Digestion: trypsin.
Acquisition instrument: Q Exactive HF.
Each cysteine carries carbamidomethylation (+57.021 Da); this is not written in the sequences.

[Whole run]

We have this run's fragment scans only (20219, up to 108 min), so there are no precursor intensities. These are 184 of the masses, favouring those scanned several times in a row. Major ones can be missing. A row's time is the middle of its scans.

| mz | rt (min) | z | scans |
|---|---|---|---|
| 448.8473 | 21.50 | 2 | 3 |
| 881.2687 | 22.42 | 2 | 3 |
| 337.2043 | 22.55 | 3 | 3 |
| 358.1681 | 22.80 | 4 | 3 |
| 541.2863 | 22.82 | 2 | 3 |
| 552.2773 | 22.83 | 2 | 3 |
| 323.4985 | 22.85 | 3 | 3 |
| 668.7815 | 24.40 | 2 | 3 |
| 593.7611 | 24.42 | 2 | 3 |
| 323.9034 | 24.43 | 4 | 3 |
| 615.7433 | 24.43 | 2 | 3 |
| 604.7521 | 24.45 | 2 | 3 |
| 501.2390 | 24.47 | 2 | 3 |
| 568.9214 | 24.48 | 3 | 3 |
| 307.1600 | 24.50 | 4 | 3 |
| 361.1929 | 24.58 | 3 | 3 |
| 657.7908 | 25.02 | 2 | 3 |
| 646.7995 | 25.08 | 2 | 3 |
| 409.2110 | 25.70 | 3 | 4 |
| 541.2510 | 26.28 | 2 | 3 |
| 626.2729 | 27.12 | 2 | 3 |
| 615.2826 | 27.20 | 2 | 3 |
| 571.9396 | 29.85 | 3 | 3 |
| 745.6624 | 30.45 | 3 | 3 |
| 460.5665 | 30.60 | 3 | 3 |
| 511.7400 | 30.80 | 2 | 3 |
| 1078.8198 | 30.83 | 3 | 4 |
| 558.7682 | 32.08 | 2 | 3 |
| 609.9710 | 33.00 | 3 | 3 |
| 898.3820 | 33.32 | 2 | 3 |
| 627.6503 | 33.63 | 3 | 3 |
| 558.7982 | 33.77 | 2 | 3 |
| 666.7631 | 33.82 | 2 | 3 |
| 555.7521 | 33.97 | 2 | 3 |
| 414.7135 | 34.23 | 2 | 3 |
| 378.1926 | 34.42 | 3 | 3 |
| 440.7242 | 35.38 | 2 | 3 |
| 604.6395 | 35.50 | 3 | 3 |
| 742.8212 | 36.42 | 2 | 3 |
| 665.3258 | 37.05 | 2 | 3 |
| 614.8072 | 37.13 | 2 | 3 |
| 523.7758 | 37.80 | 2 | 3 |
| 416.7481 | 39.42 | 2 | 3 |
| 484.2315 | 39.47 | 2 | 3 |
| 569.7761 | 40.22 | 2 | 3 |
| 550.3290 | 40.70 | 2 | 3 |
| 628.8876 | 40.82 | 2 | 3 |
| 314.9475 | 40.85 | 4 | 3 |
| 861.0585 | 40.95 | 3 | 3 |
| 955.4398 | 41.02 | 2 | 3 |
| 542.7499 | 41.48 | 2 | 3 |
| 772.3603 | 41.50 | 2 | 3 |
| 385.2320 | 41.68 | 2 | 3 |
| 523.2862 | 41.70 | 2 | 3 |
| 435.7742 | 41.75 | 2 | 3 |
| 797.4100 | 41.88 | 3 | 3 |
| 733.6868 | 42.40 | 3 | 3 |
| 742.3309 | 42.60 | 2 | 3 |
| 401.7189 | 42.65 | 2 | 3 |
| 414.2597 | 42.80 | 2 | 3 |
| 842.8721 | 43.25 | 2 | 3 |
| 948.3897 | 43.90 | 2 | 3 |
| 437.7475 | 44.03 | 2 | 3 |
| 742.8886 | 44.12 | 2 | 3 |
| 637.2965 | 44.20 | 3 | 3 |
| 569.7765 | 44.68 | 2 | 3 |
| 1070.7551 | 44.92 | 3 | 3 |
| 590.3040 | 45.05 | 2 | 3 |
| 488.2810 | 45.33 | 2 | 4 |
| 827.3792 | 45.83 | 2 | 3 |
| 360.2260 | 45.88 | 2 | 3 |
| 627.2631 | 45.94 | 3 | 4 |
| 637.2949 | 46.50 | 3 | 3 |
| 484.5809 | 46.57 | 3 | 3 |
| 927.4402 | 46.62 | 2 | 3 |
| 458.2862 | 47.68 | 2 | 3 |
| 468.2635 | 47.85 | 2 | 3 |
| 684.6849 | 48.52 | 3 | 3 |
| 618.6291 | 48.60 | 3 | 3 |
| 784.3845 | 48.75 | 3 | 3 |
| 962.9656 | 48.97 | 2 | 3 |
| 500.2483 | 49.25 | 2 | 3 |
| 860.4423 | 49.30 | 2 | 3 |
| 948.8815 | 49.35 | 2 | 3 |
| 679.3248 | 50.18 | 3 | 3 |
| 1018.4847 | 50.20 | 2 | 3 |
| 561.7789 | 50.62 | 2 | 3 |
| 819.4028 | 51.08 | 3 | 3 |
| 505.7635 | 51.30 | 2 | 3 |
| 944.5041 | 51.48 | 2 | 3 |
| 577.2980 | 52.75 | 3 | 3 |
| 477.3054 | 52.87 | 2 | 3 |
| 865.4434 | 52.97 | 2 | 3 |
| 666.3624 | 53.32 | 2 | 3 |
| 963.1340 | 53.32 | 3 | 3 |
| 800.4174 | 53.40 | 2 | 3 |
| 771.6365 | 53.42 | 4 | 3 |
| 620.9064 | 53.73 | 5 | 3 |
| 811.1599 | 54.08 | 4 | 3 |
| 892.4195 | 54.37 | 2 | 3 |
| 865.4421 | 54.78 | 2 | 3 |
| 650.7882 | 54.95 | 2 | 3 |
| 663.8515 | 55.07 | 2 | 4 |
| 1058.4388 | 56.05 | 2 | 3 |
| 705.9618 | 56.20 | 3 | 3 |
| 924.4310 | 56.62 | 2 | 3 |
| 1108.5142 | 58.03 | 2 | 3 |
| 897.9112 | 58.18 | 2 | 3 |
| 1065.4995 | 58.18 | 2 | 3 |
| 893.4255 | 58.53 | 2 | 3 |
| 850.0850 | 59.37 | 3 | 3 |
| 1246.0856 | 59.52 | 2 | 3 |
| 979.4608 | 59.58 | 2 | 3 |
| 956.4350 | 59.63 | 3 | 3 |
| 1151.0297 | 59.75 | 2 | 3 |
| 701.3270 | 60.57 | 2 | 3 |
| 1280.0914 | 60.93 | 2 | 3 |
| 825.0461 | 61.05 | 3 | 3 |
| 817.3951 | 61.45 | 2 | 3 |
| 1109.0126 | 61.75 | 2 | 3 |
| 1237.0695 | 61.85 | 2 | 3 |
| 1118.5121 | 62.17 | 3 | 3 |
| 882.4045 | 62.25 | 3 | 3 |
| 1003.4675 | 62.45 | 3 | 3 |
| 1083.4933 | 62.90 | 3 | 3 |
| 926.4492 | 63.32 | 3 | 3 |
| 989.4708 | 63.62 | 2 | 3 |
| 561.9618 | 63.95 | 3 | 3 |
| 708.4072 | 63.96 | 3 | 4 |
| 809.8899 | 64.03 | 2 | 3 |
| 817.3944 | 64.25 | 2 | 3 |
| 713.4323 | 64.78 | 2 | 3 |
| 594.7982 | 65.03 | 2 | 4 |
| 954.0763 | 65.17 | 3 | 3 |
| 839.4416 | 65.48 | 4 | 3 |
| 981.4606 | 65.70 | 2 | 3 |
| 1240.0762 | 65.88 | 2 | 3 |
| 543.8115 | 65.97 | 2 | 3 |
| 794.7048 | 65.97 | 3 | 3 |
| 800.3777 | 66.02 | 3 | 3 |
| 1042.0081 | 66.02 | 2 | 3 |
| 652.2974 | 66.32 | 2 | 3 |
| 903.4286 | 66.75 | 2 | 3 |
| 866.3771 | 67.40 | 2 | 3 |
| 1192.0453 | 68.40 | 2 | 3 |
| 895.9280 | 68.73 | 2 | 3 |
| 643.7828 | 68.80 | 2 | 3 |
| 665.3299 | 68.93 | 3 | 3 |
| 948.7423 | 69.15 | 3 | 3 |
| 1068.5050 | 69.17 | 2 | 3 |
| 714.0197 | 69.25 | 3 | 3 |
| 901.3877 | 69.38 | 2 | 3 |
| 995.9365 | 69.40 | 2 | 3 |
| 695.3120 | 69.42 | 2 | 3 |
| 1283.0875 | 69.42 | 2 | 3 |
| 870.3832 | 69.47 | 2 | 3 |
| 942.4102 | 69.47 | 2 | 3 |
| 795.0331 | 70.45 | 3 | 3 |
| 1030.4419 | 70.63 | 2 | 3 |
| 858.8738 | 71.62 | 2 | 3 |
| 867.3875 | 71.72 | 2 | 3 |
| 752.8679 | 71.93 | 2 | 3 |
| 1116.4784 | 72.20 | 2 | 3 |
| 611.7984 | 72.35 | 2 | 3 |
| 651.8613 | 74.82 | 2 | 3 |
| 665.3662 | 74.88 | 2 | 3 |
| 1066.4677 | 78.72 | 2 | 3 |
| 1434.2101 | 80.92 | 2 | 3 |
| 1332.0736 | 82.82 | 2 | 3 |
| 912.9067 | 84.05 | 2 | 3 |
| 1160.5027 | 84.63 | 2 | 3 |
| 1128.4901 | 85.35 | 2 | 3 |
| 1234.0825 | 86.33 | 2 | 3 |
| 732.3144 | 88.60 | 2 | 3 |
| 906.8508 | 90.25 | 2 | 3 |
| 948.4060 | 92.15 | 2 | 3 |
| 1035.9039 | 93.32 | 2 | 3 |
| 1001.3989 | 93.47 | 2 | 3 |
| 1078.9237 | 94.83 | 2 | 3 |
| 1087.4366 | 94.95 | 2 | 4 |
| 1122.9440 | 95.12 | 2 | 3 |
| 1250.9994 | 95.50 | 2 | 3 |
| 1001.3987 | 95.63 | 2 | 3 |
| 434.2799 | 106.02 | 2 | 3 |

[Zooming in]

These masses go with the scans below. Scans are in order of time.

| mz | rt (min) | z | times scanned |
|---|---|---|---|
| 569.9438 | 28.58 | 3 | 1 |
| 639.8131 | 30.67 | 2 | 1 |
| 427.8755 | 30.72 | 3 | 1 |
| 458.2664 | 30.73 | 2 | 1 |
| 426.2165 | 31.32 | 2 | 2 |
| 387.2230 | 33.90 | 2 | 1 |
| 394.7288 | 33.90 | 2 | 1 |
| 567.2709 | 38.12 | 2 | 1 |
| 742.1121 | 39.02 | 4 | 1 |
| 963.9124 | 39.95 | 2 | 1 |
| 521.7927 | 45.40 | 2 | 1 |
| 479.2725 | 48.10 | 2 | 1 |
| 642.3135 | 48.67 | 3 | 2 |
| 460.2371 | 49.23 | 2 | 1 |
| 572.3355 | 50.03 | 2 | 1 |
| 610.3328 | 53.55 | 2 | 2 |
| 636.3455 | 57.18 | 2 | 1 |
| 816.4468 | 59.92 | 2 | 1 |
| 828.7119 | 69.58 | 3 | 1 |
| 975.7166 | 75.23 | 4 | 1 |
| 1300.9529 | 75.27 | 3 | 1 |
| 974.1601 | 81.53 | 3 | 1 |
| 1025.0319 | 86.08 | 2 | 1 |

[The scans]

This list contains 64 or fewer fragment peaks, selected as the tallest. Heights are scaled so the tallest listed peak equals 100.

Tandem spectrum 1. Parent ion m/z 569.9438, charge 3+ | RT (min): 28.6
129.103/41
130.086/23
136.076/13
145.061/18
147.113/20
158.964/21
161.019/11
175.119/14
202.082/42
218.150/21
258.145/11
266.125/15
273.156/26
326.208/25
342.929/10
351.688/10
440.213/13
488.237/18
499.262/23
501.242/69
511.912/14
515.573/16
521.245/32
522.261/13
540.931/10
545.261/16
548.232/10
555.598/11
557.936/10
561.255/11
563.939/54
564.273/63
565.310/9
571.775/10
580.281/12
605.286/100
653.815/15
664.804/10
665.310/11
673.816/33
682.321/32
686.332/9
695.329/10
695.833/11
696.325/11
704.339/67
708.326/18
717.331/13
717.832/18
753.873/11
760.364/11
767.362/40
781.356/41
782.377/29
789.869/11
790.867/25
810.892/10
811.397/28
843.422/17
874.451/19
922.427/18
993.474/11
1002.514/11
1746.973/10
Proposed peptide: SGGVTFAARPQDHSQK with a sodium ion in place of a proton (+21.982 Da) (unlocalised) [fairly confident, 90%]
Identified fragments: y1-H2O (129.10), y1-NH3 (130.09), b2 (145.06), y1 (147.11), b3 (202.08), y2-NH3 (258.15), y4 (499.26), y15 3+ (540.93), p-H2O 3+ (563.94), p-NH3 3+ (564.27), y10-NH3 2+ (571.78), y10 2+ (580.28), b12 2+ (605.29), y11 2+ (653.82), b13-H2O 2+ (664.80), b13-NH3 2+ (665.31), b13 2+ (673.82), y12-H2O 2+ (695.33), y12-NH3 2+ (695.83), y12 2+ (704.34), b14-H2O 2+ (708.33), b14 2+ (717.33), b14 2+ 13C (717.83), y13 2+ (753.87), b15 2+ (781.36), y14 2+ (782.38), y15 2+ (810.89)

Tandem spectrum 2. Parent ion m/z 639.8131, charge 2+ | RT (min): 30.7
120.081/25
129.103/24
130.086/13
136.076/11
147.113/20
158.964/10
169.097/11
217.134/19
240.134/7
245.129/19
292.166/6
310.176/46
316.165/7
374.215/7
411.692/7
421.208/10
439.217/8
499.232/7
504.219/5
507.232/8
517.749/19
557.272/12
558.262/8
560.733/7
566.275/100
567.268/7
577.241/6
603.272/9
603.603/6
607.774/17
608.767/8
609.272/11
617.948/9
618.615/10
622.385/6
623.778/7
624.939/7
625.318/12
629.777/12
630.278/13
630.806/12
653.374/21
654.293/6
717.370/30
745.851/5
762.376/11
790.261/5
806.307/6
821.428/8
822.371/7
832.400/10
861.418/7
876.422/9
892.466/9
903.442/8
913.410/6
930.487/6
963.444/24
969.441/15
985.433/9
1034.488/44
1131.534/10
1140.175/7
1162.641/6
Proposed peptide: FPASNHSVEYK [fairly confident, 90%]
Identified fragments: imm F (120.08), y1-H2O (129.10), y1-NH3 (130.09), imm Y (136.08), y1 (147.11), internal-PA (169.10), a2 (217.13), b2 (245.13), y2-H2O (292.17), y2 (310.18), b3 (316.17), y3-H2O (421.21), y3 (439.22), b5-H2O (499.23), internal-PASNH (507.23), y9 2+ (517.75), y10-H2O 2+ (557.27), y10 2+ (566.28), y5 (625.32), p-H2O 2+ (630.81), b6 (654.29), y6 (762.38), y7 (876.42), y8 (963.44), b9 (969.44), y9 (1034.49), y10 (1131.53)

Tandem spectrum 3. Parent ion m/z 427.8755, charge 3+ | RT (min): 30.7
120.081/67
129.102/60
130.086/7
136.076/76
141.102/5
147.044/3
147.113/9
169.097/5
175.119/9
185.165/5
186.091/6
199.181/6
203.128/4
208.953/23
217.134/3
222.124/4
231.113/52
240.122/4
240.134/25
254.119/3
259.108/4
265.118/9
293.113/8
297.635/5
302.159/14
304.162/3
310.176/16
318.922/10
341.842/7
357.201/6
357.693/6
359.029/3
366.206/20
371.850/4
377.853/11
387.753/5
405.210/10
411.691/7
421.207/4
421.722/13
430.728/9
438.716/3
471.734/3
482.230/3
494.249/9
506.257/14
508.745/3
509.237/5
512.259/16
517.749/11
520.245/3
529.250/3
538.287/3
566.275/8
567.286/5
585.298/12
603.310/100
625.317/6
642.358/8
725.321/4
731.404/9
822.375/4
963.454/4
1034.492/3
Proposed peptide: FPASNHSVEYK selected as M+3 [fairly confident, 90%]
Identified fragments: imm F (120.08), y1-H2O (129.10), y1-NH3 (130.09), imm Y (136.08), y1 (147.11), a2 (217.13), y2 (310.18), y10 3+ (377.85), y3-H2O (421.21), y7 2+ (438.72), y8 2+ (482.23), y9-H2O 2+ (508.75), y9-NH3 2+ (509.24), y9 2+ (517.75), y4 (538.29), y10 2+ (566.28), y5 (625.32), y8 (963.45), y9 (1034.49)

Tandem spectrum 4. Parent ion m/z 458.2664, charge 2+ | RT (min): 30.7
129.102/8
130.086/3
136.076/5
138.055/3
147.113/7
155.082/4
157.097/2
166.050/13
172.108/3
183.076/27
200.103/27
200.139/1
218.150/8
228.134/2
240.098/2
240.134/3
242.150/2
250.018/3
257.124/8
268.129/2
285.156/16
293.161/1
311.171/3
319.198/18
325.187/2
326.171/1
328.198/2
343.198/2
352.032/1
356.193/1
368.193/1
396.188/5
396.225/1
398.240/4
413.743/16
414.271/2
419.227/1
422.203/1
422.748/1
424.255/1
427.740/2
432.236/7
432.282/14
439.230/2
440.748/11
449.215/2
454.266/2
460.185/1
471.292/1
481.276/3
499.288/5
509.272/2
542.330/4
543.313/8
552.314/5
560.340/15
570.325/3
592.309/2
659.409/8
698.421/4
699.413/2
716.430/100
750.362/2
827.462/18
Proposed peptide: AQGVQLTAK [confident, 99%]
Identified fragments: y1-H2O (129.10), y1-NH3 (130.09), y1 (147.11), internal-GV (157.10), a2 (172.11), b2-NH3 (183.08), b2 (200.10), y2-H2O (200.14), y2 (218.15), internal-VQ (228.13), b3-NH3 (240.10), internal-QL (242.15), b3 (257.12), internal-QGV (285.16), y3 (319.20), internal-QLT-H2O (325.19), a4 (328.20), internal-QLT (343.20), b4 (356.19), internal-GVQL (398.24), y8-H2O 2+ (413.74), y4-H2O (414.27), y8 2+ (422.75), y4 (432.28), y5-H2O (542.33), y5-NH3 (543.31), y5 (560.34), y6 (659.41), y7-H2O (698.42), y7 (716.43), y8-NH3 (827.46)

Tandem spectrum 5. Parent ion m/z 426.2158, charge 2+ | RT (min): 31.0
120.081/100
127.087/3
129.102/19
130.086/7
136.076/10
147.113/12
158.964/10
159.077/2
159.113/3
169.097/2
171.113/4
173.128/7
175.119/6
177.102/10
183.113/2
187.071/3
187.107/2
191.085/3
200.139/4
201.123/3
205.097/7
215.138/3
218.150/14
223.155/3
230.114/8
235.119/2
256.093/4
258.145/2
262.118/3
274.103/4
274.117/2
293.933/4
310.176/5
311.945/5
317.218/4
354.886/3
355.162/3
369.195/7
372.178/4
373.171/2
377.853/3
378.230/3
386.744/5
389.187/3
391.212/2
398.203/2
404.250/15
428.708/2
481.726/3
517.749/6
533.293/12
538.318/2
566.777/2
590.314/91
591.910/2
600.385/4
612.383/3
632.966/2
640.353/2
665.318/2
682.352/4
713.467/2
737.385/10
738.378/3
Proposed peptide: GGFGESVAK [confident, 99%]
Identified fragments: imm F (120.08), y1-H2O (129.10), y1-NH3 (130.09), y1 (147.11), internal-GE-CO (159.08), internal-SV-CO (159.11), internal-SV-H2O (169.10), internal-VA (171.11), internal-GF-CO (177.10), internal-GE (187.07), internal-SV (187.11), y2-H2O (200.14), y2-NH3 (201.12), internal-GF (205.10), y2 (218.15), internal-GES-H2O (256.09), y5-H2O 2+ (258.15), b3 (262.12), internal-GES (274.10), y3 (317.22), y7 2+ (369.20), internal-GESV (373.17), y4 (404.25), y5 (533.29), y6 (590.31), y7 (737.39)

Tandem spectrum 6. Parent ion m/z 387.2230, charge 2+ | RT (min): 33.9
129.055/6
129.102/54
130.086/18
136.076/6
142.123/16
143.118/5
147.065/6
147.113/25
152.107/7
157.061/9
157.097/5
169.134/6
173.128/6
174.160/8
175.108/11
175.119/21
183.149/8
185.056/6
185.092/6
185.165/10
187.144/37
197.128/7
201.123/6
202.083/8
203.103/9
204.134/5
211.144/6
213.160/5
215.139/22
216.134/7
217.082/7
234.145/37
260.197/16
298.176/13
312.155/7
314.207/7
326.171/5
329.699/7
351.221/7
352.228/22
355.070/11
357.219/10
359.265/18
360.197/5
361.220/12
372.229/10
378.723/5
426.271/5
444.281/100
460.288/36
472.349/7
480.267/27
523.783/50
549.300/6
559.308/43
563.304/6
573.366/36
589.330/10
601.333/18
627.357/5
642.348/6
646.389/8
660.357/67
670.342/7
Proposed peptide: LTDPISK [fairly confident, 95%]
Identified fragments: y1-H2O (129.10), y1-NH3 (130.09), y1 (147.11), a2 (187.14), b2-H2O (197.13), b2 (215.14), y2-H2O (216.13), y2 (234.15), internal-PIS (298.18), b3-H2O (312.16), internal-DPI (326.17), y4-H2O (426.27), y4 (444.28), y5 (559.31), y6-H2O (642.35), y6 (660.36)

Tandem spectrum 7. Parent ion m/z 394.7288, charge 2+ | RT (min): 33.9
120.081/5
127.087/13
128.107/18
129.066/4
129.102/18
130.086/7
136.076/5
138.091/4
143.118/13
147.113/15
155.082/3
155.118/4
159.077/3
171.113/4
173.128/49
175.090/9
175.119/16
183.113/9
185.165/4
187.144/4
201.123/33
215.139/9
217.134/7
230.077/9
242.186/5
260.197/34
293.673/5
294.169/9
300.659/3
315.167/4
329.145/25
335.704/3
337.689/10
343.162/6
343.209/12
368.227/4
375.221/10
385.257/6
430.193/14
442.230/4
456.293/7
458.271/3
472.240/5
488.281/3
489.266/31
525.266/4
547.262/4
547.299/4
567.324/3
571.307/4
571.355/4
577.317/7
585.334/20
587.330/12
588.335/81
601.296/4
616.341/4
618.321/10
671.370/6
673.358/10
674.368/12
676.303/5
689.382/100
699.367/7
Proposed peptide: VTVNDLK [confident, 99%]
Identified fragments: y1-H2O (129.10), y1-NH3 (130.09), y1 (147.11), a2 (173.13), b2-H2O (183.11), b2 (201.12), internal-ND (230.08), y2-H2O (242.19), y2 (260.20), internal-TVN (315.17), internal-VND (329.15), internal-NDL (343.16), y3 (375.22), internal-TVND (430.19), internal-VNDL (442.23), y4-NH3 (472.24), y4 (489.27), y5-NH3 (571.31), y5 (588.34), y6-H2O (671.37), y6 (689.38)

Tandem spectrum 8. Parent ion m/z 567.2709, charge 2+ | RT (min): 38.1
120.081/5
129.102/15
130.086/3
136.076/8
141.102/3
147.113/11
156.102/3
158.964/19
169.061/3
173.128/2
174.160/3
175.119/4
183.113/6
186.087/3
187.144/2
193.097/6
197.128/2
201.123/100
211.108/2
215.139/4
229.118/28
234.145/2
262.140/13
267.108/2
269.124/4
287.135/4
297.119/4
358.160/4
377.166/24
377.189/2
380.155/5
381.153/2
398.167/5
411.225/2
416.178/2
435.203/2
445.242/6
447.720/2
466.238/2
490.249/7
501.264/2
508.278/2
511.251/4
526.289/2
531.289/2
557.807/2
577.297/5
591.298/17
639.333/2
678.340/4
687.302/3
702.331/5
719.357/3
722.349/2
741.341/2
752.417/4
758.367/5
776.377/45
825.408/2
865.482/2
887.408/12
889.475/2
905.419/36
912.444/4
Proposed peptide: DLEGQTIDDK [confident, 99%]
Identified fragments: y1-H2O (129.10), y1-NH3 (130.09), y1 (147.11), internal-GQ (186.09), internal-TI-CO (187.14), internal-TI-H2O (197.13), a2 (201.12), b2-H2O (211.11), internal-TI (215.14), b2 (229.12), y2 (262.14), internal-GQT-H2O (269.12), internal-GQT (287.14), b3 (358.16), y3 (377.17), internal-EGQT (416.18), y4 (490.25), y5 (591.30), y6-NH3 (702.33), y6 (719.36), y7-H2O (758.37), y7 (776.38), y8-H2O (887.41), y8 (905.42)

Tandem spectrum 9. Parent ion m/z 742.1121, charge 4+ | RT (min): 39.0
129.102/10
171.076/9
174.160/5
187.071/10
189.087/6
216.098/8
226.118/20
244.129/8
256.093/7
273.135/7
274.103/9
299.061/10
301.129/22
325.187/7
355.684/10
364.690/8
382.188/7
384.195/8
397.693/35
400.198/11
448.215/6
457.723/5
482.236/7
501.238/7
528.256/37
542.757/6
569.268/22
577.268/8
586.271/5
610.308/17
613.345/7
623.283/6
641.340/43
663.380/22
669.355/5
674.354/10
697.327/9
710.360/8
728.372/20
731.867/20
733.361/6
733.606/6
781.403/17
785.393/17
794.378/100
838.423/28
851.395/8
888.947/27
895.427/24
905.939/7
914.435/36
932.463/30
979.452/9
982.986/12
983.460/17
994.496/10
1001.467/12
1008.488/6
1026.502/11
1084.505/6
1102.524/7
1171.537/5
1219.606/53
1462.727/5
Proposed peptide: HYVQISGESTSTNVDKPQVTPQSGSYR [confident, 99%]
Identified fragments: internal-ST-H2O (171.08), internal-GE (187.07), internal-ST (189.09), internal-TN (216.10), internal-PQ (226.12), internal-DK (244.13), internal-SGE-H2O (256.09), a2 (273.14), internal-SGE (274.10), b2 (301.13), internal-PQV (325.19), b6-H2O 2+ (355.68), b6 2+ (364.69), b3-H2O (382.19), b7-H2O 2+ (384.20), y7 2+ (397.69), b3 (400.20), y8 2+ (448.22), b8 2+ (457.72), y4 (482.24), b9 2+ (501.24), b4 (528.26), b10-H2O 2+ (542.76), y5 (569.27), b11-H2O 2+ (586.27), y11 2+ (610.31), a5 (613.35), b5 (641.34), y12 2+ (674.35), y6 (697.33), b6-H2O (710.36), b6 (728.37), y13 2+ (731.87), y14 2+ (781.40), b7 (785.39), y7 (794.38), y15 2+ (838.42), y16 2+ (888.95), y8 (895.43), b8 (914.44), y17 2+ (932.46), y18 2+ (982.99), b9-H2O (983.46), y9 (994.50), b9 (1001.47), y19 2+ (1026.50), b10-H2O (1084.51), b10 (1102.52), b11-H2O (1171.54), y11 (1219.61), y13 (1462.73)

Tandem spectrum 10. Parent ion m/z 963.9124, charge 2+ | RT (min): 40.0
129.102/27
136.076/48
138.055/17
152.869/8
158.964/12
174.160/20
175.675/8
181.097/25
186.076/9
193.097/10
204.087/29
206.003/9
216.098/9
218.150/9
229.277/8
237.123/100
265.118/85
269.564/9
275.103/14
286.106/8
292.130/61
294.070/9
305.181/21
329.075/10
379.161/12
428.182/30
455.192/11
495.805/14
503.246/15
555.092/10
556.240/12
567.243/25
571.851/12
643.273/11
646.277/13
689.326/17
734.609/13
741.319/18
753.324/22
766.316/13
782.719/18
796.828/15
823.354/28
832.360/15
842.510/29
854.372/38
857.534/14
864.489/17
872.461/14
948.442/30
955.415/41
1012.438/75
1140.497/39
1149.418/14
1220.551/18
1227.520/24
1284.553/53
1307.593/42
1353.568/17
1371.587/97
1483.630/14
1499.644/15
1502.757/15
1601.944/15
Proposed peptide: TYYQSGSQGTTWM(ox)DSAK [confident, 99%]
Identified fragments: y1-H2O (129.10), imm Y (136.08), internal-QS (216.10), y2 (218.15), a2 (237.12), b2 (265.12), internal-YQ (292.13), y3 (305.18), internal-YQS (379.16), b3 (428.18), internal-YYQ (455.19), y5-CH4SO (503.25), b4 (556.24), y5 (567.24), b5 (643.27), y6-CH4SO (689.33), y14-H2O 2+ (741.32), y6 (753.32), y7 (854.37), y9-CH4SO (948.44), y8 (955.42), y9 (1012.44), y10 (1140.50), y12-CH4SO (1220.55), y11 (1227.52), y12 (1284.55), y13-CH4SO (1307.59), y13-H2O (1353.57), y13 (1371.59), y14 (1499.64)

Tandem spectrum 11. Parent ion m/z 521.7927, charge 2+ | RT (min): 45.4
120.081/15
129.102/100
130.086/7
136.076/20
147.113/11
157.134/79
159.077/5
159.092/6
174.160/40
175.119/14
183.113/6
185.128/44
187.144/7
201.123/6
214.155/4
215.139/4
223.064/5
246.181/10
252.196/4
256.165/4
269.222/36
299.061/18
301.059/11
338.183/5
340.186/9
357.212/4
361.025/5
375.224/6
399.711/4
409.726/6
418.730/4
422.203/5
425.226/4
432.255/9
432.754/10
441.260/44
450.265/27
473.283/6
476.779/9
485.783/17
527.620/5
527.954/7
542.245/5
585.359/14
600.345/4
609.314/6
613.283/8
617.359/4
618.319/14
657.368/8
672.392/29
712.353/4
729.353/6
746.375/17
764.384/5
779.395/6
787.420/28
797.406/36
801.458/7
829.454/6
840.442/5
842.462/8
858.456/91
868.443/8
Proposed peptide: ALADSPLEVK [confident, 99%]
Identified fragments: y1-H2O (129.10), y1-NH3 (130.09), y1 (147.11), a2 (157.13), b2 (185.13), y2 (246.18), b3 (256.17), internal-PLE (340.19), y3-H2O (357.21), y3 (375.22), y5 (585.36), y6 (672.39), b8-H2O (779.40), y7 (787.42), b8 (797.41), y8-H2O (840.44), y8 (858.46)

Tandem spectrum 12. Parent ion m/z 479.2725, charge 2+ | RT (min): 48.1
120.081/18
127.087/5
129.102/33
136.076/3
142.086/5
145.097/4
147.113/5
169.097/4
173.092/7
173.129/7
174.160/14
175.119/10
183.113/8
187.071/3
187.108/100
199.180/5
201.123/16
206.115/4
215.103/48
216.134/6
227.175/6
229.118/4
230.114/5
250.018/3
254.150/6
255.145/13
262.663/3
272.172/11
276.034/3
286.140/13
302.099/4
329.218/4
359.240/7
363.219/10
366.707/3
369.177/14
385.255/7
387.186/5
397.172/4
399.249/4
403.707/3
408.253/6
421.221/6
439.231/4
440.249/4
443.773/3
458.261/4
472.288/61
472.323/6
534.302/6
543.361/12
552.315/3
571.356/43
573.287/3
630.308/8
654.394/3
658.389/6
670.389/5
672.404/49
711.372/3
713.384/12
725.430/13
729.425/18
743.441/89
Proposed peptide: EVADALALR [fairly confident, 90%]
Identified fragments: y1 (175.12), a2 (201.12), b2 (229.12), y3 (359.24), b4-H2O (397.17), y4 (472.32), y5 (543.36), y6 (658.39), y7 (729.43)

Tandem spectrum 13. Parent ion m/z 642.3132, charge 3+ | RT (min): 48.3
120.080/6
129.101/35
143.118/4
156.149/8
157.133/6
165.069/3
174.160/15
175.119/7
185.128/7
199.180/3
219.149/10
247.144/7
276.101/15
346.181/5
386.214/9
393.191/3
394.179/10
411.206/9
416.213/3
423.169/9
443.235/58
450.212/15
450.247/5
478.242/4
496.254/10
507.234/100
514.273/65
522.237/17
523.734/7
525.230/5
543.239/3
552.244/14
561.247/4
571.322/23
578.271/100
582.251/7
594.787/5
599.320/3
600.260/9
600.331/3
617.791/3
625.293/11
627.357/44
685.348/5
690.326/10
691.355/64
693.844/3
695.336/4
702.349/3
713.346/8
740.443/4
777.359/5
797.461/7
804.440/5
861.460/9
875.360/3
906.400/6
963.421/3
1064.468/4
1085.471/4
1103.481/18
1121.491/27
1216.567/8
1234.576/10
Proposed peptide: VFM(ox)QPASEGTGIIAGGAM(ox)R [confident, 99%]
Identified fragments: imm F (120.08), internal-IA-CO (157.13), y1 (175.12), internal-IA (185.13), a2 (219.15), b2 (247.14), internal-M(ox)Q (276.10), y7 2+ (346.18), y4-CH4SO (386.21), y3 (393.19), b3 (394.18), internal-FM(ox)Q (423.17), y5-CH4SO (443.24), y4 (450.21), y5 (507.23), y6-CH4SO (514.27), b4 (522.24), internal-PASEGT (543.24), y6-NH3 (561.25), y6 (578.27), y7-CH4SO (627.36), b6 (690.33), y7 (691.36), y15 2+ (702.35), y8-CH4SO (740.44), b7 (777.36), y9-CH4SO (797.46), y8 (804.44), y9 (861.46), b8 (906.40), b9 (963.42), b10 (1064.47), b11-H2O (1103.48), b11 (1121.49), b12-H2O (1216.57), b12 (1234.58)

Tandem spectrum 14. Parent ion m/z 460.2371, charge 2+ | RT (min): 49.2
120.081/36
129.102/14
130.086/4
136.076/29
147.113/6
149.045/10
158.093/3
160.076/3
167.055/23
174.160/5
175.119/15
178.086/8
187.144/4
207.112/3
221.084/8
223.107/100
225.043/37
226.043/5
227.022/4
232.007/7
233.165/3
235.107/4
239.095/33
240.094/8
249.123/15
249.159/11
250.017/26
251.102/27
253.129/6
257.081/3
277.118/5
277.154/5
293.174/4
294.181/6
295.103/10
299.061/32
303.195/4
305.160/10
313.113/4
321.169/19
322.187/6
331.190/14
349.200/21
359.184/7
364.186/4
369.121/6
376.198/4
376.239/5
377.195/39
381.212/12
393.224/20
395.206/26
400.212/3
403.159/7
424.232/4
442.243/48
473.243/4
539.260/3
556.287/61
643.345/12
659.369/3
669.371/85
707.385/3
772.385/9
Proposed peptide: SYLYAFR [confident, 99%]
Identified fragments: imm F (120.08), imm Y (136.08), y1-NH3 (158.09), y1 (175.12), internal-YA-CO (207.11), a2 (223.11), internal-YA (235.11), internal-YL-CO (249.16), b2 (251.10), internal-YL (277.15), y2-NH3 (305.16), y2 (322.19), b3 (364.19), y3-NH3 (376.20), y3 (393.22), y4-NH3 (539.26), y4 (556.29), y5 (669.37)

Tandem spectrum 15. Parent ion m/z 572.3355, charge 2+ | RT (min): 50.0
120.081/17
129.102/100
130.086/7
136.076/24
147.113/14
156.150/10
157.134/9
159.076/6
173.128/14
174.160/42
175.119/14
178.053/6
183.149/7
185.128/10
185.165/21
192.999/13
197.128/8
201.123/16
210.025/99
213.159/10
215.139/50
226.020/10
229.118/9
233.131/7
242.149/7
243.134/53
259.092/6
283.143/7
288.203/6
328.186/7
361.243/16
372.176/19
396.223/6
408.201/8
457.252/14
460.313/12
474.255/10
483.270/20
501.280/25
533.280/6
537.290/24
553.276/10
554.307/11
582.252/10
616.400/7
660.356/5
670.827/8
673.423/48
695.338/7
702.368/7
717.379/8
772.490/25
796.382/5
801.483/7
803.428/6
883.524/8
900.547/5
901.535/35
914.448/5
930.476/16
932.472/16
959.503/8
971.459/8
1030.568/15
Proposed peptide: LEEVGGVVTLK [confident, 99%]
Identified fragments: y1-H2O (129.10), y1-NH3 (130.09), y1 (147.11), a2 (215.14), b2 (243.13), y3 (361.24), b3 (372.18), y4 (460.31), y6 (616.40), y7 (673.42), y8 (772.49), y9-H2O (883.52), y9 (901.54), y10 (1030.57)

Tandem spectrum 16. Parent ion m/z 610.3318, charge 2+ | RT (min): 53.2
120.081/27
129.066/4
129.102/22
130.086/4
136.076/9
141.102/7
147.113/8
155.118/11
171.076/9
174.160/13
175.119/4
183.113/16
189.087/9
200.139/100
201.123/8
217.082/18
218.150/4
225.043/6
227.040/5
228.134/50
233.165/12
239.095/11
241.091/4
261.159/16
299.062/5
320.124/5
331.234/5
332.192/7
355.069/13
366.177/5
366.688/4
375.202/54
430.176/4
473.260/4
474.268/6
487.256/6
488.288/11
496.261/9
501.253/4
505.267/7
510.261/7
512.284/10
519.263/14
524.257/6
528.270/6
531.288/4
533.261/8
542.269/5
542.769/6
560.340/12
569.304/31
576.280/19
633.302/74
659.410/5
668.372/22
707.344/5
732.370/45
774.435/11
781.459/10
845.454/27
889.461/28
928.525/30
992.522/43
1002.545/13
Proposed peptide: NIFLVGPM(ox)GAGK [confident, 98%]
Identified fragments: imm F (120.08), internal-GA (129.07), y1-H2O (129.10), y1-NH3 (130.09), y1 (147.11), a2 (200.14), b2 (228.13), internal-IF-CO (233.17), internal-IF (261.16), y4 (332.19), y8 2+ (366.69), b3 (375.20), internal-PM(ox)GAG (430.18), b4 (488.29), y6-CH4SO (512.28), y7-CH4SO (569.30), y6 (576.28), y7 (633.30), y8-CH4SO (668.37), y8 (732.37), y9-CH4SO (781.46), y9 (845.45), y10-CH4SO (928.53), y10 (992.52)
Apparently also in the isolation window: TDIDDVTQLAK/2 at m/z 609.82, with b2 (217.08), y2 (218.15), y3 (331.23), y5 (560.34), y6 (659.41), y7 (774.44), y8 (889.46), y9 (1002.55)

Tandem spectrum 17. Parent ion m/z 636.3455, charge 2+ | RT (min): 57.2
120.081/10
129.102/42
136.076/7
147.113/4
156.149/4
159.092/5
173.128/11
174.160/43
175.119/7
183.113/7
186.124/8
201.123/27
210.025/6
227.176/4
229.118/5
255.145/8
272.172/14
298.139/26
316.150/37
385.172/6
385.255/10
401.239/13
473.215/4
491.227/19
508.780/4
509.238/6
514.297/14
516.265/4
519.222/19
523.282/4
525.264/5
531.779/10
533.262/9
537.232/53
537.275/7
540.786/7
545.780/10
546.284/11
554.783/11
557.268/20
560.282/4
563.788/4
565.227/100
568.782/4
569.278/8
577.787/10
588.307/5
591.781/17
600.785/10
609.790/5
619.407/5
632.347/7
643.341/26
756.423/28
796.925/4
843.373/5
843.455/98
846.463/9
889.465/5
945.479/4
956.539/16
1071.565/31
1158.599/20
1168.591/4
Proposed peptide: LSDISLEELPR [confident, 99%]
Identified fragments: a2 (173.13), y1 (175.12), b2-H2O (183.11), b2 (201.12), internal-DI (229.12), y2-NH3 (255.15), y2 (272.17), b3-H2O (298.14), b3 (316.15), y3 (385.26), y4 (514.30), b5 (516.27), y5 (643.34), y6 (756.42), y7 (843.46), y8 (956.54), y9 (1071.57), y10 (1158.60)

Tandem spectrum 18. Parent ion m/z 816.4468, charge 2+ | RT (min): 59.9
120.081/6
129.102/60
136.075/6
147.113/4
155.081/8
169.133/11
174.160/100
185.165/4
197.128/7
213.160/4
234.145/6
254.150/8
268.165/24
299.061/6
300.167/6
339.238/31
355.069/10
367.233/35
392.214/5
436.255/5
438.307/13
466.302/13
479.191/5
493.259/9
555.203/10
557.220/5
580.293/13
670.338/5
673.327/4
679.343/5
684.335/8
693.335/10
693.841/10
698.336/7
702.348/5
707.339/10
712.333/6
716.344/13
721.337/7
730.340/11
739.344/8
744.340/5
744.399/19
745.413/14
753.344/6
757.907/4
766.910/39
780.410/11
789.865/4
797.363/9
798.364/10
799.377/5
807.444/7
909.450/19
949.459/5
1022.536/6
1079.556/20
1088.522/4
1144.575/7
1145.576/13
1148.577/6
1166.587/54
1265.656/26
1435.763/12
Proposed peptide: VPGLVSGIESLSTGTSK [confident, 99%]
Identified fragments: y1-H2O (129.10), y1 (147.11), a2 (169.13), b2 (197.13), y2 (234.15), b3 (254.15), internal-PGL (268.17), a4 (339.24), b4 (367.23), y4 (392.21), a5 (438.31), b5 (466.30), y5 (493.26), y6 (580.29), y16-H2O 2+ (757.91), y16 2+ (766.91), y8 (780.41), p-H2O 2+ (807.44), y9 (909.45), y10 (1022.54), y11 (1079.56), y12-H2O (1148.58), y12 (1166.59), y13 (1265.66), y15 (1435.76)

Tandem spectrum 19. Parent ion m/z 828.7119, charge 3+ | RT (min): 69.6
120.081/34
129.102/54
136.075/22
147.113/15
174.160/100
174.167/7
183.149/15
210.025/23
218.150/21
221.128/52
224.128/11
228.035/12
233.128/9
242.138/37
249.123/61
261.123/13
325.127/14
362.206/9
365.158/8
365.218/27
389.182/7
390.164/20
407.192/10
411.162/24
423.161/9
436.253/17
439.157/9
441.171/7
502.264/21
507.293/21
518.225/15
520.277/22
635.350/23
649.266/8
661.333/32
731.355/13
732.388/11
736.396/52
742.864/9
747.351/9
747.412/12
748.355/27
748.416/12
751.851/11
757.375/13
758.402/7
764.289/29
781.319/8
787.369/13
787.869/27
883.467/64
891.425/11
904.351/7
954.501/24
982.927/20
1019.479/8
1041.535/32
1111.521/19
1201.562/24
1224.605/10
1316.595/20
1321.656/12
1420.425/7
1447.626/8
Proposed peptide: TFIGTPYEQMDCSAFTQAAFAK [confident, 99%]
Identified fragments: imm F (120.08), y1-H2O (129.10), imm Y (136.08), y1 (147.11), y2 (218.15), a2 (221.13), internal-PY-CO (233.13), b2 (249.12), internal-PY (261.12), b3 (362.21), y3 (365.22), internal-PYE (390.16), internal-SAFT (407.19), y4 (436.25), b5-H2O (502.26), y5 (507.29), internal-PYEQ (518.23), b5 (520.28), y6 (635.35), internal-PYEQM (649.27), y7 (736.40), internal-PYEQMD (764.29), y8 (883.47), b8-H2O (891.43), y9 (954.50), y17 2+ (982.93), b9-H2O (1019.48), y10 (1041.54), y11 (1201.56), y12 (1316.60), y13 (1447.63)

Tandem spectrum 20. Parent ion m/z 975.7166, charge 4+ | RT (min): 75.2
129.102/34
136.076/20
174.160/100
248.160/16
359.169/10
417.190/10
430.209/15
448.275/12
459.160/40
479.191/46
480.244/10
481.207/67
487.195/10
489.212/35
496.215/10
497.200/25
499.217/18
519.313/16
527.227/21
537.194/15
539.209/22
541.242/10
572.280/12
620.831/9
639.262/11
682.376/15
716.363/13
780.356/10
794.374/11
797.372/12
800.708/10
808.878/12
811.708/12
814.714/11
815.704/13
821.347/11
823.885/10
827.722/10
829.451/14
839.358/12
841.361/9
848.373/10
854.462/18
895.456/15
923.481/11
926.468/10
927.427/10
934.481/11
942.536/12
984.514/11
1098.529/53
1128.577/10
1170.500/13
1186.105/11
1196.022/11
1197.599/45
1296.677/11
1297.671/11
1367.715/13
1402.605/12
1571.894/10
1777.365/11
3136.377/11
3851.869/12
Proposed peptide: YSGDAANYTINYSVGQQAQPFNAAAVVDETAYATVTK selected as M+1 [fairly confident, 85%]
Identified fragments: y1-H2O (129.10), imm Y (136.08), y2 (248.16), internal-PFN (359.17), internal-PFNA (430.21), y4 (448.28), y5 (519.31), internal-PFNAAA (572.28), y6 (682.38), y8 (854.46), y18 2+ (934.48), y10 (1098.53), b11 (1170.50), y11 (1197.60), y12 (1296.68), y12 13C (1297.67), y13 (1367.72)

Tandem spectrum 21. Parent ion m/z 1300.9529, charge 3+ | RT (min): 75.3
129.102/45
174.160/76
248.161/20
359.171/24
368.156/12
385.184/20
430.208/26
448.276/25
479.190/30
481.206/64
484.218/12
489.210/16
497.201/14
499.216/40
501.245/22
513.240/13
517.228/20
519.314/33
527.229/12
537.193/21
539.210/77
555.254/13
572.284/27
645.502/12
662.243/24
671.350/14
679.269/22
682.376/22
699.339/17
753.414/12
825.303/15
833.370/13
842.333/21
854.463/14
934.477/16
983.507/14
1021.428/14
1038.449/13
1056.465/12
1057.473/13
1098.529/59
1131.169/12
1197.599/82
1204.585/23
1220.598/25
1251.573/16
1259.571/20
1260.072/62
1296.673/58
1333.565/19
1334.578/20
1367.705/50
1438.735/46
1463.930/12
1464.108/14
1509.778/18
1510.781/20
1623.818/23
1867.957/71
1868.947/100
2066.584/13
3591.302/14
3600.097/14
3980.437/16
Proposed peptide: YSGDAANYTINYSVGQQAQPFNAAAVVDETAYATVTK selected as M+2 [fairly confident, 95%]
Identified fragments: y1-H2O (129.10), y2 (248.16), internal-PFN (359.17), internal-GQQA (385.18), internal-PFNA (430.21), y4 (448.28), internal-PFNAA (501.25), y5 (519.31), internal-PFNAAA (572.28), b7-NH3 (662.24), b7 (679.27), y6 (682.38), y7 (753.41), b8-NH3 (825.30), b8 (842.33), y8 (854.46), y18 2+ (934.48), y9 (983.51), b10-H2O (1038.45), b10 (1056.47), b10 13C (1057.47), y10 (1098.53), y11 (1197.60), y12 (1296.67), b12 (1333.57), b12 13C (1334.58), y13 (1367.71), y14 (1438.74), y15 (1509.78), y15 13C (1510.78), y16 (1623.82), y18 (1867.96), y18 13C (1868.95)

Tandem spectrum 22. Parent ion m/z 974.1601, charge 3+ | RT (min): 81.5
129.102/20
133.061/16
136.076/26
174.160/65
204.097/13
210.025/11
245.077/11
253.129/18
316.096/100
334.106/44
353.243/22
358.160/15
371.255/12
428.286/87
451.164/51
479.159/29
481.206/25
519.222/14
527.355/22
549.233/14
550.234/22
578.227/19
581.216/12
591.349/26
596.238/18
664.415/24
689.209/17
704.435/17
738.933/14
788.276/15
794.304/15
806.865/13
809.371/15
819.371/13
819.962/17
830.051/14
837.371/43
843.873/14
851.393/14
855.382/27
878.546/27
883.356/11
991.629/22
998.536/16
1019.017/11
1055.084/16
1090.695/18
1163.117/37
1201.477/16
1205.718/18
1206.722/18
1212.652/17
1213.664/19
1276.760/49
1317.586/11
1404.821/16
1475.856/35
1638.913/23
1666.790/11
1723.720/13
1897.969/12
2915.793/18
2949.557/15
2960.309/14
Proposed peptide: EGM(ox)YVDTLDELYAQADVITLHVPALK [confident, 99%]
Identified fragments: y1-H2O (129.10), imm Y (136.08), internal-DE (245.08), b3-H2O (316.10), b3 (334.11), internal-LDE (358.16), y4 (428.29), b4-H2O (479.16), y5 (527.36), b5-H2O (578.23), b5 (596.24), y6 (664.42), b7-H2O (794.30), y15 2+ (819.96), y8 (878.55), y9 (991.63), y18 2+ (998.54), y19 2+ (1055.08), y10 (1090.70), y21 2+ (1163.12), y11 (1205.72), y11 13C (1206.72), y22 2+ (1212.65), y12 (1276.76), y13 (1404.82), y14 (1475.86), y15 (1638.91)

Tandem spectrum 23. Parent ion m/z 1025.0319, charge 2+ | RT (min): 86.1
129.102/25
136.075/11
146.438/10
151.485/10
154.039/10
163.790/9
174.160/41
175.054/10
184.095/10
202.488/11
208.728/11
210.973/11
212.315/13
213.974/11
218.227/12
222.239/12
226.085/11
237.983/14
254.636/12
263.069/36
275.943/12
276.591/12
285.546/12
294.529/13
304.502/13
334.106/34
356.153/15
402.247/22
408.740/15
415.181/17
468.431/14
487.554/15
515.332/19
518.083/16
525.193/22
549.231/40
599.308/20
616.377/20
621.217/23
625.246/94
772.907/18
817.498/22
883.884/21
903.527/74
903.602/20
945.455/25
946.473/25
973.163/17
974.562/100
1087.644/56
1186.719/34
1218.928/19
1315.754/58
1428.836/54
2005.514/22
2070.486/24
Proposed peptide: DM(ox)ATGEIEVLASSLTIINR [confident, 99%]
Identified fragments: b2 (263.07), b3 (334.11), y3 (402.25), y4 (515.33), y5 (616.38), b6 (621.22), y8 (903.53), y9 (974.56), y10 (1087.64), y11 (1186.72), y12 (1315.75), y13 (1428.84)

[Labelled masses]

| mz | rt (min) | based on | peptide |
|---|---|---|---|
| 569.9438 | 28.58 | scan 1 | SGGVTFAARPQDHSQK with a sodium ion in place of a proton (+21.982 Da) (unlocalised) |
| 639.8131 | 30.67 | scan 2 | FPASNHSVEYK |
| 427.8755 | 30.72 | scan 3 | FPASNHSVEYK selected as M+3 |
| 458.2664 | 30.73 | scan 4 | AQGVQLTAK |
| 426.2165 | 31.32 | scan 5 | GGFGESVAK |
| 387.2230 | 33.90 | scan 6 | LTDPISK |
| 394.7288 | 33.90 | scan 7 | VTVNDLK |
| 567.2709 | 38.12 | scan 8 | DLEGQTIDDK |
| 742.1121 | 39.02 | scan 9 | HYVQISGESTSTNVDKPQVTPQSGSYR |
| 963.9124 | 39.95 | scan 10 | TYYQSGSQGTTWM(ox)DSAK |
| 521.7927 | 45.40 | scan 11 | ALADSPLEVK |
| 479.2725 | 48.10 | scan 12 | EVADALALR |
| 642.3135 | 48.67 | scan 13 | VFM(ox)QPASEGTGIIAGGAM(ox)R |
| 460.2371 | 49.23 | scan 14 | SYLYAFR |
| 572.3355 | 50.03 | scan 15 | LEEVGGVVTLK |
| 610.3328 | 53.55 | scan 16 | NIFLVGPM(ox)GAGK |
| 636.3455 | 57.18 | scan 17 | LSDISLEELPR |
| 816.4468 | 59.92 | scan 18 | VPGLVSGIESLSTGTSK |
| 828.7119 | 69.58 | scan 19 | TFIGTPYEQMDCSAFTQAAFAK |
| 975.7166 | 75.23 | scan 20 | YSGDAANYTINYSVGQQAQPFNAAAVVDETAYATVTK selected as M+1 |
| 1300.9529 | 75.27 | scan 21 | YSGDAANYTINYSVGQQAQPFNAAAVVDETAYATVTK selected as M+2 |
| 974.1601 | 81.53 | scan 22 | EGM(ox)YVDTLDELYAQADVITLHVPALK |
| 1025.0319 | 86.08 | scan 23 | DM(ox)ATGEIEVLASSLTIINR |